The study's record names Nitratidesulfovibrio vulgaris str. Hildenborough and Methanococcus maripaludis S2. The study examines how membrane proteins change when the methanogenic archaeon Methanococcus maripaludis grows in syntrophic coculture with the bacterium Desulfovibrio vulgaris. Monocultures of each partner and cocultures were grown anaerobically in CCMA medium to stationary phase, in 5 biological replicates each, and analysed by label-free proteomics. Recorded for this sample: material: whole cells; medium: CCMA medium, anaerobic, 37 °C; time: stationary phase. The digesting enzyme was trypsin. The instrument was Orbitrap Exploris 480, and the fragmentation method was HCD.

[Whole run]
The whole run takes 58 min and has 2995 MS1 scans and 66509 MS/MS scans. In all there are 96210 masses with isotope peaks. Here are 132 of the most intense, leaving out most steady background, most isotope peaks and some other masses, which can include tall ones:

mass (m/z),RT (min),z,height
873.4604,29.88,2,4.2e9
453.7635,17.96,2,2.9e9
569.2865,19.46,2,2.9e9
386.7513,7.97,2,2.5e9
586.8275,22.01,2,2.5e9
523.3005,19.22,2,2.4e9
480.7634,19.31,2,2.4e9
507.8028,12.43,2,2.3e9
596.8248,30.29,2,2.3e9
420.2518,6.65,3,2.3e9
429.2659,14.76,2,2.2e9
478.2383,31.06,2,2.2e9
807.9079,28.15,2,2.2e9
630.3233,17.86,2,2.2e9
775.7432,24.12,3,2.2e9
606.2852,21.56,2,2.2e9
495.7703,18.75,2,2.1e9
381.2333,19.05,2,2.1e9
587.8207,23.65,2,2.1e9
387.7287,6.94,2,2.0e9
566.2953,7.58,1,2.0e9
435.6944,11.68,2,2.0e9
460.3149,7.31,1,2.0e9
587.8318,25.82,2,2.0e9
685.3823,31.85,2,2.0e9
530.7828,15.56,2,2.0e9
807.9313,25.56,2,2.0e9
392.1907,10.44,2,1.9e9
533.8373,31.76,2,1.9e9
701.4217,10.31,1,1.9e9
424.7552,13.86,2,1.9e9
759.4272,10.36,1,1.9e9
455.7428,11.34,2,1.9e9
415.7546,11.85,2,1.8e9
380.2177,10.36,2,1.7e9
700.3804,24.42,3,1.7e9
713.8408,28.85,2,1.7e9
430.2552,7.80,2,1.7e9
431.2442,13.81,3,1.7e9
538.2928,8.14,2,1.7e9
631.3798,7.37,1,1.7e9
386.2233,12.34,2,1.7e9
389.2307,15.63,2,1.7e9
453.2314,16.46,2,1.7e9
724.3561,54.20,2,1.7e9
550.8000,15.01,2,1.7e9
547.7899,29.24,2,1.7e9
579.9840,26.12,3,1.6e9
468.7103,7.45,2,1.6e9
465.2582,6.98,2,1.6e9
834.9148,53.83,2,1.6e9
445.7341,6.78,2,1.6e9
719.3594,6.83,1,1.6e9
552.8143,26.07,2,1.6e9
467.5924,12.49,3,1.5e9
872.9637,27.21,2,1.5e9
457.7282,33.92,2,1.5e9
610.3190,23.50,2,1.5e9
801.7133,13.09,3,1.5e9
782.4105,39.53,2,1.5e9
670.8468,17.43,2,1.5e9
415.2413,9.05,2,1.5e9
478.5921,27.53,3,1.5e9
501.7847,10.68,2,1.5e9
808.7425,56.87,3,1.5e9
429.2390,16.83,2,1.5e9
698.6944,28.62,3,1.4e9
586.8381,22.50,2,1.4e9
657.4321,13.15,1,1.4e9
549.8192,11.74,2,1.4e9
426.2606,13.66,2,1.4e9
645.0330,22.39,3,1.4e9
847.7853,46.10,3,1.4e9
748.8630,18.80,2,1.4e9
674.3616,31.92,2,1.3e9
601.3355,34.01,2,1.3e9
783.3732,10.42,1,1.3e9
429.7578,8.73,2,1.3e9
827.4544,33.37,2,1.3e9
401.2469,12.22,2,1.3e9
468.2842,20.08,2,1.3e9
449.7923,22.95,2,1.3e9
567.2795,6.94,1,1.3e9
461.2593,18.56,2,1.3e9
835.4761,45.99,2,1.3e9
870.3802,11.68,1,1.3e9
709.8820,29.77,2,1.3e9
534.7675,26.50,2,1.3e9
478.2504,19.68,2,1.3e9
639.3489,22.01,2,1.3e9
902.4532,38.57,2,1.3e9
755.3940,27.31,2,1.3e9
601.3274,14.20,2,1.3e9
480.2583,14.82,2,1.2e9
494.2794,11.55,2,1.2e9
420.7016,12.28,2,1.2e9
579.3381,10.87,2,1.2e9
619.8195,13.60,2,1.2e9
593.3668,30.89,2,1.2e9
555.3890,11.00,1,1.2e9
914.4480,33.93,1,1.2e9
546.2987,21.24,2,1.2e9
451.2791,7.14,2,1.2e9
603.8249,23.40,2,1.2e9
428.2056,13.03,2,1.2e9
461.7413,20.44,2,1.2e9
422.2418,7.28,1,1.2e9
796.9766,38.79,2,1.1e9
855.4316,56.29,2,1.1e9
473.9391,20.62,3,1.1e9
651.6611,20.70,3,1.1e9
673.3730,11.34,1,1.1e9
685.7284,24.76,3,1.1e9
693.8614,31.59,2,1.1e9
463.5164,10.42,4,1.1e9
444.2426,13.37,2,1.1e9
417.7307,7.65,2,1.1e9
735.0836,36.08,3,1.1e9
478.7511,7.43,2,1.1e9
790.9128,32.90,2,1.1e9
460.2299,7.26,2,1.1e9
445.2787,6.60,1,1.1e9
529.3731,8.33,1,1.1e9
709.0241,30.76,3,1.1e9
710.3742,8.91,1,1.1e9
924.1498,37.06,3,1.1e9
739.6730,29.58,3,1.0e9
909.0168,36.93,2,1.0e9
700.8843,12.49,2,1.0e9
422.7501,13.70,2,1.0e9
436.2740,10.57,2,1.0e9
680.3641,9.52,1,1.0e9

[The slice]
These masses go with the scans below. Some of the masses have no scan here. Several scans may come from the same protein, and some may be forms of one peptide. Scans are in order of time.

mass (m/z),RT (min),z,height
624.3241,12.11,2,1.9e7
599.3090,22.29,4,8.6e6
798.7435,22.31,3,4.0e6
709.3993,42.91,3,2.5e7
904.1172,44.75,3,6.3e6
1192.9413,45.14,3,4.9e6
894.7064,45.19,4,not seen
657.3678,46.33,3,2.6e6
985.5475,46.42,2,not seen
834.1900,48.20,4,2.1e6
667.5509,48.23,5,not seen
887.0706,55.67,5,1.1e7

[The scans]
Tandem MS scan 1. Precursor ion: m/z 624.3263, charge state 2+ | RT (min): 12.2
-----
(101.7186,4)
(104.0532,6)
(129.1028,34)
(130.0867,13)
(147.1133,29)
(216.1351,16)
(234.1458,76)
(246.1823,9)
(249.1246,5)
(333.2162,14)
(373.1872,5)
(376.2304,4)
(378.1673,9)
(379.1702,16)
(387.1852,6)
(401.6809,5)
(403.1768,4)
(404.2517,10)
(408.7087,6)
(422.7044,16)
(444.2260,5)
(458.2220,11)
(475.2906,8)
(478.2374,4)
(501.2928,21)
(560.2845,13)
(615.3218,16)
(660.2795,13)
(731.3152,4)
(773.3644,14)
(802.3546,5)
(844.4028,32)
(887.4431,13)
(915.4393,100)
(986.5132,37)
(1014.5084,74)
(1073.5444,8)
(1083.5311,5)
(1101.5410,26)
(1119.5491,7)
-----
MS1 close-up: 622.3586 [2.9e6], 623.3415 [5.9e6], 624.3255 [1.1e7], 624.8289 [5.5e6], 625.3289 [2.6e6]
Sequence: MDRQEIAAVSK
Posterior probability: 99%
Protein: Flagellar motor switch protein FliG (fliG, Q72FA2, Nitratidesulfovibrio vulgaris)
Annotation: 915.44 -> b(8); 234.15 -> y(2); 1014.51 -> b(9); 986.51 -> a(9); 129.10 -> y(1)-H2O; 844.40 -> b(7); 147.11 -> y(1); 1101.54 -> b(10); 501.29 -> y(9)++; 615.32 -> p-H2O++; 216.14 -> y(2)-H2O; 422.70 -> b(7)++; 333.22 -> y(3); 773.36 -> b(6); 130.09 -> y(1)-NH3; 660.28 -> b(5); 887.44 -> a(8); 458.22 -> b(8)++; 404.25 -> y(4); 1073.54 -> a(10); 475.29 -> y(5); 104.05 -> immonium M; 387.19 -> b(6)++; 1083.53 -> b(10)-H2O; 403.18 -> b(3)

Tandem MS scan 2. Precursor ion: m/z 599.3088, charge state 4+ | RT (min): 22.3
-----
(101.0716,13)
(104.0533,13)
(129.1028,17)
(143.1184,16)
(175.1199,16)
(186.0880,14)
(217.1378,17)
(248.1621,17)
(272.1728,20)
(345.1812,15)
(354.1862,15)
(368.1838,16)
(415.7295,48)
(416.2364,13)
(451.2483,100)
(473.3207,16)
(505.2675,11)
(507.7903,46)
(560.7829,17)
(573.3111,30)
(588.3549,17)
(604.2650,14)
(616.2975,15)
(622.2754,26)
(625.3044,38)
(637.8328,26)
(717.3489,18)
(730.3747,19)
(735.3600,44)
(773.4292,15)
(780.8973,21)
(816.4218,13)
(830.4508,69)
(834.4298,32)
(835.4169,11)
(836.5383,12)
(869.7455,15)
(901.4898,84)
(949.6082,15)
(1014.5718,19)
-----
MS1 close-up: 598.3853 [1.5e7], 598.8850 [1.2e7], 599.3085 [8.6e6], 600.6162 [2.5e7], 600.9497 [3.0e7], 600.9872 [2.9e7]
Sequence: EFHHALVTGQEMIAGGQDAVKR
Posterior probability: 99%
Protein: Flagellar motor switch protein FliG (fliG, Q72FA2, Nitratidesulfovibrio vulgaris)
Annotation: 451.25 -> y(9)++; 901.49 -> y(9); 830.45 -> y(8); 415.73 -> y(8)++; 507.79 -> y(10)++; 735.36 -> b(6); 625.30 -> b(11)++; 834.43 -> b(7); 573.31 -> y(11)++; 622.28 -> b(5); 637.83 -> y(12)++; 780.90 -> y(15)++; 1014.57 -> y(10); 730.37 -> y(14)++; 717.35 -> b(6)-H2O; 560.78 -> b(10)++; 588.35 -> y(5); 473.32 -> y(4); 368.18 -> b(6)++; 175.12 -> y(1); 773.43 -> y(7); 616.30 -> b(11)-H2O++; 604.27 -> b(5)-H2O; 186.09 -> internal GQ; 104.05 -> immonium M; 816.42 -> b(7)-H2O; 101.07 -> immonium Q

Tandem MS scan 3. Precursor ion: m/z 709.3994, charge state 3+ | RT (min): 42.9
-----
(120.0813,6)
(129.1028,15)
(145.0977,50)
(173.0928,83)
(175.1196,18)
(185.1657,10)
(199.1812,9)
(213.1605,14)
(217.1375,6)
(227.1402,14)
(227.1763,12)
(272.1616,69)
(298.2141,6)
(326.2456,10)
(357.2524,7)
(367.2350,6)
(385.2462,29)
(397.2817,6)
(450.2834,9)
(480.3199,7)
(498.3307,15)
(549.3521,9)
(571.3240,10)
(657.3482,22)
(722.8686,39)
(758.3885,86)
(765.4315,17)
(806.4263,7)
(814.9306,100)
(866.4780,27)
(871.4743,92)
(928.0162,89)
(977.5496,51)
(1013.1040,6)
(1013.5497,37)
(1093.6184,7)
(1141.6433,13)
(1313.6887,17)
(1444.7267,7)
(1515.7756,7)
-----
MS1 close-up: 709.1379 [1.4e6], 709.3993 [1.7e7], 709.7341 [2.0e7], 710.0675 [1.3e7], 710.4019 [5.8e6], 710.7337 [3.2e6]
Sequence: TAVLLLAMGDKFTSEVFKR
Posterior probability: 99%
Protein: Flagellar motor switch protein FliG (fliG, Q72FA2, Nitratidesulfovibrio vulgaris)
Annotation: 814.93 -> y(14)++; 871.47 -> y(15)++; 928.02 -> y(16)++; 758.39 -> y(13)++; 173.09 -> b(2); 272.16 -> b(3); 977.55 -> y(17)++; 145.10 -> a(2); 722.87 -> y(12)++; 1013.55 -> y(8); 385.25 -> b(4); 866.48 -> y(7); 657.35 -> y(11)++; 175.12 -> y(1); 765.43 -> y(6); 1313.69 -> y(11); 498.33 -> b(5); 213.16 -> internal VL; 1141.64 -> y(9); 227.18 -> internal LL; 185.17 -> internal VL-CO; 571.32 -> y(9)++; 326.25 -> internal VLL; 549.35 -> y(4); 450.28 -> y(3); 199.18 -> internal LL-CO; 1444.73 -> y(12); 480.32 -> b(5)-H2O; 1515.78 -> y(13); 357.25 -> a(4); 120.08 -> immonium F; 397.28 -> internal AVLL; 298.21 -> internal LLA; 367.24 -> b(4)-H2O

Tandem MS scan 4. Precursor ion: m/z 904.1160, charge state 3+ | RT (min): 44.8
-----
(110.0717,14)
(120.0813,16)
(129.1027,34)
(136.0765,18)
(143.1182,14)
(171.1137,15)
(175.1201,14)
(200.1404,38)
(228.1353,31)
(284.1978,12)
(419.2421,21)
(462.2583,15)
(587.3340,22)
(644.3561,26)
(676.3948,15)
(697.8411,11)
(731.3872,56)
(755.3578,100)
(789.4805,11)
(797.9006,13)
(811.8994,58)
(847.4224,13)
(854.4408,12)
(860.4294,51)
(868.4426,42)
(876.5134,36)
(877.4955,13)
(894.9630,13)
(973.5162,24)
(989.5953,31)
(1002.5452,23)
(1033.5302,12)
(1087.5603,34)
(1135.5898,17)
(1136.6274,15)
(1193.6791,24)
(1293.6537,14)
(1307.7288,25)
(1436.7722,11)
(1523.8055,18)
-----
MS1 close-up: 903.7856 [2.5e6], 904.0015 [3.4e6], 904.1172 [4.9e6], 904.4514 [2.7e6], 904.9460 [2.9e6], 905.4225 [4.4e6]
Sequence: NLDSETAKYIMDQLNLESGPAPFR isolated at M+1
Posterior probability: 90%
Protein: Flagellar motor switch protein FliG (fliG, Q72FA2, Nitratidesulfovibrio vulgaris)
Annotation: 755.36 -> b(13)++; 811.90 -> b(14)++; 731.39 -> y(7); 860.43 -> y(8); 200.14 -> a(2); 1087.56 -> y(10); 228.14 -> b(2); 644.36 -> y(6); 973.52 -> y(9); 587.33 -> y(5); 419.24 -> y(3); 136.08 -> immonium Y; 120.08 -> immonium F; 175.12 -> y(1)

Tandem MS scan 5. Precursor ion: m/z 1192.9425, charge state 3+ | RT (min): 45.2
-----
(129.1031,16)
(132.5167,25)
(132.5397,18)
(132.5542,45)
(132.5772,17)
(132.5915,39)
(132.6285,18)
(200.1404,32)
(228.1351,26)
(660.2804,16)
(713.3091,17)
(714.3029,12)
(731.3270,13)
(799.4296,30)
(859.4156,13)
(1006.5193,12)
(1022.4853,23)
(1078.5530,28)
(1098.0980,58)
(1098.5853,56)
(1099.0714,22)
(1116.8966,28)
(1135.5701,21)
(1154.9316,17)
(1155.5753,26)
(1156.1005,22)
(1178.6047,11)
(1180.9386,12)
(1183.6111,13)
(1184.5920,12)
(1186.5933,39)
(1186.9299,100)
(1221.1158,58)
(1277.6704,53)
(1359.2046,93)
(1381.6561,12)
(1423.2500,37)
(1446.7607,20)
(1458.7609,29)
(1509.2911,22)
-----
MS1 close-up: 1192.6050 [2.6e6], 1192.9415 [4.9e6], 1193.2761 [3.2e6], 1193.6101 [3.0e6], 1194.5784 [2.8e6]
Sequence: NLDSETAKYIMDQLNLESGPAPFRELGNISPR isolated at M+1
Posterior probability: 90%
Protein: Flagellar motor switch protein FliG (fliG, Q72FA2, Nitratidesulfovibrio vulgaris)
Annotation: 1186.93 -> p-NH3+++; 1359.20 -> y(24)++; 1098.10 -> y(20)++; 1221.12 -> y(22)++; 1277.67 -> y(23)++; 1186.59 -> p-H2O+++; 1423.25 -> y(25)++; 200.14 -> a(2); 799.43 -> y(15)++; 1458.76 -> y(26)++; 1078.55 -> y(29)+++; 1116.90 -> y(30)+++; 228.14 -> b(2); 1022.49 -> b(9); 1509.29 -> y(27)++; 1135.57 -> b(10); 713.31 -> b(7)-H2O; 660.28 -> b(6); 731.33 -> b(7); 859.42 -> b(8); 1381.66 -> b(12); 714.30 -> b(7)-NH3

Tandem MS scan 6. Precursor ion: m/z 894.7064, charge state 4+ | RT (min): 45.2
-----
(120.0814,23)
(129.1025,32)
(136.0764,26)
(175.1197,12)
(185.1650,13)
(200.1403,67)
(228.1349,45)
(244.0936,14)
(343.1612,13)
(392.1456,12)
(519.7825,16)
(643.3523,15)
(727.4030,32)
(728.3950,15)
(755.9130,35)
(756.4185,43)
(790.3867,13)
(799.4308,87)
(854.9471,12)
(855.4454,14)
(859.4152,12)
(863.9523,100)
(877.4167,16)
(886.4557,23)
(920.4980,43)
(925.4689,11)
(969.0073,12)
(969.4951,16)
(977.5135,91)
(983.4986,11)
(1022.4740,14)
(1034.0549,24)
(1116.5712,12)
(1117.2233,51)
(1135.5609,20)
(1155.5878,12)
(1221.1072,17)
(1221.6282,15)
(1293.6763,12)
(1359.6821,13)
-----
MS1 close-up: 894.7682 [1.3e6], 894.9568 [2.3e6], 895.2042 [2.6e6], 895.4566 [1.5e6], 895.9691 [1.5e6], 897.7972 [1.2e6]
Sequence: NLDSETAKYIMDQLNLESGPAPFRELGNISPR
Posterior probability: 90%
Protein: Flagellar motor switch protein FliG (fliG, Q72FA2, Nitratidesulfovibrio vulgaris)
Annotation: 863.95 -> y(16)++; 977.51 -> y(18)++; 799.43 -> y(15)++; 200.14 -> a(2); 228.13 -> b(2); 920.50 -> y(17)++; 756.42 -> y(14)++ isotope; 755.91 -> y(14)++; 727.40 -> y(13)++; 136.08 -> immonium Y; 1034.05 -> y(19)++; 120.08 -> immonium F; 1135.56 -> b(10); 1221.11 -> y(22)++; 643.35 -> y(6); 244.09 -> internal DQ; 1022.47 -> b(9); 855.45 -> y(16)-NH3++; 343.16 -> b(3); 969.01 -> y(18)-NH3++; 1155.59 -> y(21)++; 854.95 -> y(16)-H2O++; 859.42 -> b(8); 175.12 -> y(1); 925.47 -> b(16)++

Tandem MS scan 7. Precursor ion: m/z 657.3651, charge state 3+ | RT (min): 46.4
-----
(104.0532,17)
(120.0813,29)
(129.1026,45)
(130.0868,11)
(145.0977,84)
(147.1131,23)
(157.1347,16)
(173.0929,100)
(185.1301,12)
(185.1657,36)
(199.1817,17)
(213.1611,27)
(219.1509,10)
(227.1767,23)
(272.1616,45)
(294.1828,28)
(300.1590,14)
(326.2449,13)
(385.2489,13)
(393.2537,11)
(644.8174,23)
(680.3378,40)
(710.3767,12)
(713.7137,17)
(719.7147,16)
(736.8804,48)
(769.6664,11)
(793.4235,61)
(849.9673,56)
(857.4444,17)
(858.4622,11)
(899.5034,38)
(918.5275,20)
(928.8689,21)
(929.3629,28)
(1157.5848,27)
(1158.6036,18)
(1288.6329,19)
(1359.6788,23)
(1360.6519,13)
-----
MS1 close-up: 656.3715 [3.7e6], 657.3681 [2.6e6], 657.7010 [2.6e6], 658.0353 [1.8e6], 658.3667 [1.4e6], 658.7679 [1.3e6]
Compared with scan 3, the neutral mass is about 156.10 Da lighter. Shared peaks include that scan's b(2), b(3) and b(4). Moved by the same mass: that scan's y(3) to 294.18 (y(2) here), y(4) to 393.25 (y(3) here), y(7) to 710.38 (y(6) here), y(8) to 857.44 (y(7) here), y(11) to 1157.58 (y(10) here).
Sequence: TAVLLLAMGDKFTSEVFK
Posterior probability: 99%
Protein: Flagellar motor switch protein FliG (fliG, Q72FA2, Nitratidesulfovibrio vulgaris)
Annotation: 173.09 -> b(2); 145.10 -> a(2); 793.42 -> y(14)++; 849.97 -> y(15)++; 736.88 -> y(13)++; 129.10 -> y(1)-H2O; 272.16 -> b(3); 680.34 -> y(12)++; 899.50 -> y(16)++; 185.17 -> internal VL-CO; 120.08 -> immonium F; 294.18 -> y(2); 1157.58 -> y(10); 213.16 -> internal VL; 644.82 -> y(11)++; 227.18 -> internal LL; 147.11 -> y(1); 1359.68 -> y(12); 1288.63 -> y(11); 857.44 -> y(7); 199.18 -> internal LL-CO; 104.05 -> immonium M; 157.13 -> internal LA-CO; 385.25 -> b(4); 326.24 -> internal VLL; 185.13 -> internal LA; 710.38 -> y(6); 130.09 -> y(1)-NH3; 393.25 -> y(3)

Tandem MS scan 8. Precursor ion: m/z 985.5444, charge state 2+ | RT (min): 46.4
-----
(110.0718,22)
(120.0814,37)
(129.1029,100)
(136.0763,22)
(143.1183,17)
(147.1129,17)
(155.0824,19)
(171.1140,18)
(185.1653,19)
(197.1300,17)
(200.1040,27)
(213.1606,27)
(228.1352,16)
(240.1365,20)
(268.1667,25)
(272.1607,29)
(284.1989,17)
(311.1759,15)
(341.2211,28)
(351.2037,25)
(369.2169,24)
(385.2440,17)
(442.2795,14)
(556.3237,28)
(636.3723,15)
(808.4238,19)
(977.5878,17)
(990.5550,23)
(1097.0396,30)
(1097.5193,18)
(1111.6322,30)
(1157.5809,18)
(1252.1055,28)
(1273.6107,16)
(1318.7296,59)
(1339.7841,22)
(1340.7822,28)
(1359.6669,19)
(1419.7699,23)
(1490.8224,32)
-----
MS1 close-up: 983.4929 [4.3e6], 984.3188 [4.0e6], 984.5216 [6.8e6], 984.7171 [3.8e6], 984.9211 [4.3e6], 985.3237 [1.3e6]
Same neutral mass as scan 7, in a different charge state and at about the same time. Recurring here: scan 7's b(3), b(4), y(1), y(10) and y(12).
Sequence: TAVLLLAMGDKFTSEVFK
Posterior probability: 90%
Protein: Flagellar motor switch protein FliG (fliG, Q72FA2, Nitratidesulfovibrio vulgaris)
Annotation: 129.10 -> y(1)-H2O; 120.08 -> immonium F; 272.16 -> b(3); 1359.67 -> y(12); 155.08 -> b(2)-H2O; 1157.58 -> y(10); 147.11 -> y(1); 385.24 -> b(4)

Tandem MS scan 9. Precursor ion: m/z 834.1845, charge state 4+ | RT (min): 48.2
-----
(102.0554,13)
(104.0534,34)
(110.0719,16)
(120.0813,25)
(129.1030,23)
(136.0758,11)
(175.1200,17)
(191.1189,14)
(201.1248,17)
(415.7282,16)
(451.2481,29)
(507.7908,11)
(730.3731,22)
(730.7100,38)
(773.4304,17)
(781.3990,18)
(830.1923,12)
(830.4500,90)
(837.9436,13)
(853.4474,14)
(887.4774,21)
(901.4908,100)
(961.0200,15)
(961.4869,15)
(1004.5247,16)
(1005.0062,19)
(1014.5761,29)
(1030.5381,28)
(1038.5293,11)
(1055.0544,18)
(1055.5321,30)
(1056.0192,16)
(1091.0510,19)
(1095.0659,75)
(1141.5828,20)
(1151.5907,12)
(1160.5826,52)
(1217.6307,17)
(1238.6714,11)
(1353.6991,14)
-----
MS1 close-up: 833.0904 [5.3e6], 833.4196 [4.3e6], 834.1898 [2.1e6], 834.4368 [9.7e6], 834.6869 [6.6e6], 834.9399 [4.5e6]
Relative to scan 2, this peptide measures about 939.50 Da heavier. Shared peaks include that scan's y(7), y(8), y(8)++, y(9), y(9)++, y(10), y(10)++ and y(14)++. Moved by the same mass, divided by the ion's charge: scan 2's b(6)++ to 837.94 (b(14)++ here), b(10)++ to 1030.54 (b(18)++ here), b(11)++ to 1095.07 (b(19)++ here).
Sequence: EVVEDVLREFHHALVTGQEMIAGGQDAVKR
Posterior probability: 90%
Protein: Flagellar motor switch protein FliG (fliG, Q72FA2, Nitratidesulfovibrio vulgaris)
Annotation: 901.49 -> y(9); 830.45 -> y(8); 1095.07 -> b(19)++; 1160.58 -> b(20)++; 104.05 -> immonium M; 451.25 -> y(9)++; 1014.58 -> y(10); 1030.54 -> b(18)++; 120.08 -> immonium F; 730.37 -> y(14)++; 887.48 -> b(15)++; 781.40 -> b(13)++; 773.43 -> y(7); 201.12 -> a(2); 175.12 -> y(1); 110.07 -> immonium H; 415.73 -> y(8)++; 1353.70 -> b(11); 837.94 -> b(14)++; 102.06 -> a(1); 507.79 -> y(10)++

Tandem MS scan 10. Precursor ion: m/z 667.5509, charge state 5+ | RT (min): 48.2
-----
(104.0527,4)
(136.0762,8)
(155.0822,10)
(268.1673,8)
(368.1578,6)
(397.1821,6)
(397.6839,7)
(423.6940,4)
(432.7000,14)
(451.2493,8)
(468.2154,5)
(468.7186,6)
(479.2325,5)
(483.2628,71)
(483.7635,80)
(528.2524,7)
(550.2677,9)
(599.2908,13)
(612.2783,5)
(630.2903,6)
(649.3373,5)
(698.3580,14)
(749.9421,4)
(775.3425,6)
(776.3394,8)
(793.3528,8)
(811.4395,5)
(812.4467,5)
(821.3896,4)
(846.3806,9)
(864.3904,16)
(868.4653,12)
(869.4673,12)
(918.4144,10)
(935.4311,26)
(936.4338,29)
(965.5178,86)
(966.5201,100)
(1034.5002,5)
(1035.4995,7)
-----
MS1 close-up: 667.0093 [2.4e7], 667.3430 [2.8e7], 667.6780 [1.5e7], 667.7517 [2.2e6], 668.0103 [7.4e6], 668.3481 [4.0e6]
Sequence: EVVEDVLREFHHALVTGQEMIAGGQDAVKR
Posterior probability: 60%
Other contenders: something else (40%)
Protein: Flagellar motor switch protein FliG (fliG, Q72FA2, Nitratidesulfovibrio vulgaris), if the peptide is right
Annotation: 966.52 -> b(17)++; 451.25 -> y(9)++; 812.45 -> y(8)-H2O; 104.05 -> immonium M
Apparently also in the isolation window: EAANPFYAAVPGIVASYMK (3+, m/z 667.01): 528.25 -> y(4); 630.29 -> b(6); 698.36 -> y(6); 793.35 -> b(7); 811.44 -> y(7); 864.39 -> b(8); 868.47 -> y(8); 935.43 -> b(9); 965.52 -> y(9); 1034.50 -> b(10)

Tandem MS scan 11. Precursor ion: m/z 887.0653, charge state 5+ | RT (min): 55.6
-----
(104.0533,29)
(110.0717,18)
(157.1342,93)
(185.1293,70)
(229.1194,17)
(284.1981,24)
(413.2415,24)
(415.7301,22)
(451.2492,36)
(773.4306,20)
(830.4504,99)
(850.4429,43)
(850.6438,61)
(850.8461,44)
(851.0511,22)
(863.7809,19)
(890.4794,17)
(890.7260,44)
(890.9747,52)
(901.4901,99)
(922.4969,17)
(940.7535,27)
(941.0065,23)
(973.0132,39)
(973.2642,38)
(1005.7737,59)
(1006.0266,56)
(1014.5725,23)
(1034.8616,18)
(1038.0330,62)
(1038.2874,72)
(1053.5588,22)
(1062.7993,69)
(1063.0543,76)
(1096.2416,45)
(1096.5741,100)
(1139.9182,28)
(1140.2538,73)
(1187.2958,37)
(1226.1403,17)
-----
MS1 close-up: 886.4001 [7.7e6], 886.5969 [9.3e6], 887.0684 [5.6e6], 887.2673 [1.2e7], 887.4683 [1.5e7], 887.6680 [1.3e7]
Compared with scan 9, the neutral mass is about 1097.58 Da heavier. The peaks in common include scan 9's y(7), y(8), y(8)++, y(9), y(9)++ and y(10).
Sequence: AIVEMETVPKEVVEDVLREFHHALVTGQEMIAGGQDAVKR
Posterior probability: 90%
Protein: Flagellar motor switch protein FliG (fliG, Q72FA2, Nitratidesulfovibrio vulgaris)
Annotation: 1096.57 -> b(29)+++ isotope; 901.49 -> y(9); 830.45 -> y(8); 157.13 -> a(2); 1140.25 -> b(30)+++ isotope; 185.13 -> b(2); 1096.24 -> b(29)+++; 451.25 -> y(9)++; 104.05 -> immonium M; 1139.92 -> b(30)+++; 284.20 -> b(3); 413.24 -> b(4); 1014.57 -> y(10); 415.73 -> y(8)++; 773.43 -> y(7); 110.07 -> immonium H; 922.50 -> y(18)++; 1226.14 -> b(21)++

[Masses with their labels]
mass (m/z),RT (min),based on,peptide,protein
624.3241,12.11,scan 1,MDRQEIAAVSK,fliG
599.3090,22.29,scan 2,EFHHALVTGQEMIAGGQDAVKR,fliG
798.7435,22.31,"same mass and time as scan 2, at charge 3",EFHHALVTGQEMIAGGQDAVKR,fliG
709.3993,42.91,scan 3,TAVLLLAMGDKFTSEVFKR,fliG
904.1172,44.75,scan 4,NLDSETAKYIMDQLNLESGPAPFR isolated at M+1,fliG
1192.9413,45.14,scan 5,NLDSETAKYIMDQLNLESGPAPFRELGNISPR isolated at M+1,fliG
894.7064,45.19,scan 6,NLDSETAKYIMDQLNLESGPAPFRELGNISPR,fliG
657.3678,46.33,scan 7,TAVLLLAMGDKFTSEVFK,fliG
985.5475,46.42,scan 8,TAVLLLAMGDKFTSEVFK,fliG
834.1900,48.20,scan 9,EVVEDVLREFHHALVTGQEMIAGGQDAVKR,fliG
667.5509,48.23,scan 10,EVVEDVLREFHHALVTGQEMIAGGQDAVKR (uncertain),"fliG, if the peptide is right"
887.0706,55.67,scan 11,AIVEMETVPKEVVEDVLREFHHALVTGQEMIAGGQDAVKR,fliG

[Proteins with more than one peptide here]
- Scans 1, 2, 3, 4, 5, 6, 7, 8, 9 and 11: 8 peptides of Flagellar motor switch protein FliG (fliG, Q72FA2, Nitratidesulfovibrio vulgaris). These scans cover residues 16-85 and 90-121 of its 338 residues. Scan 10 may belong here too.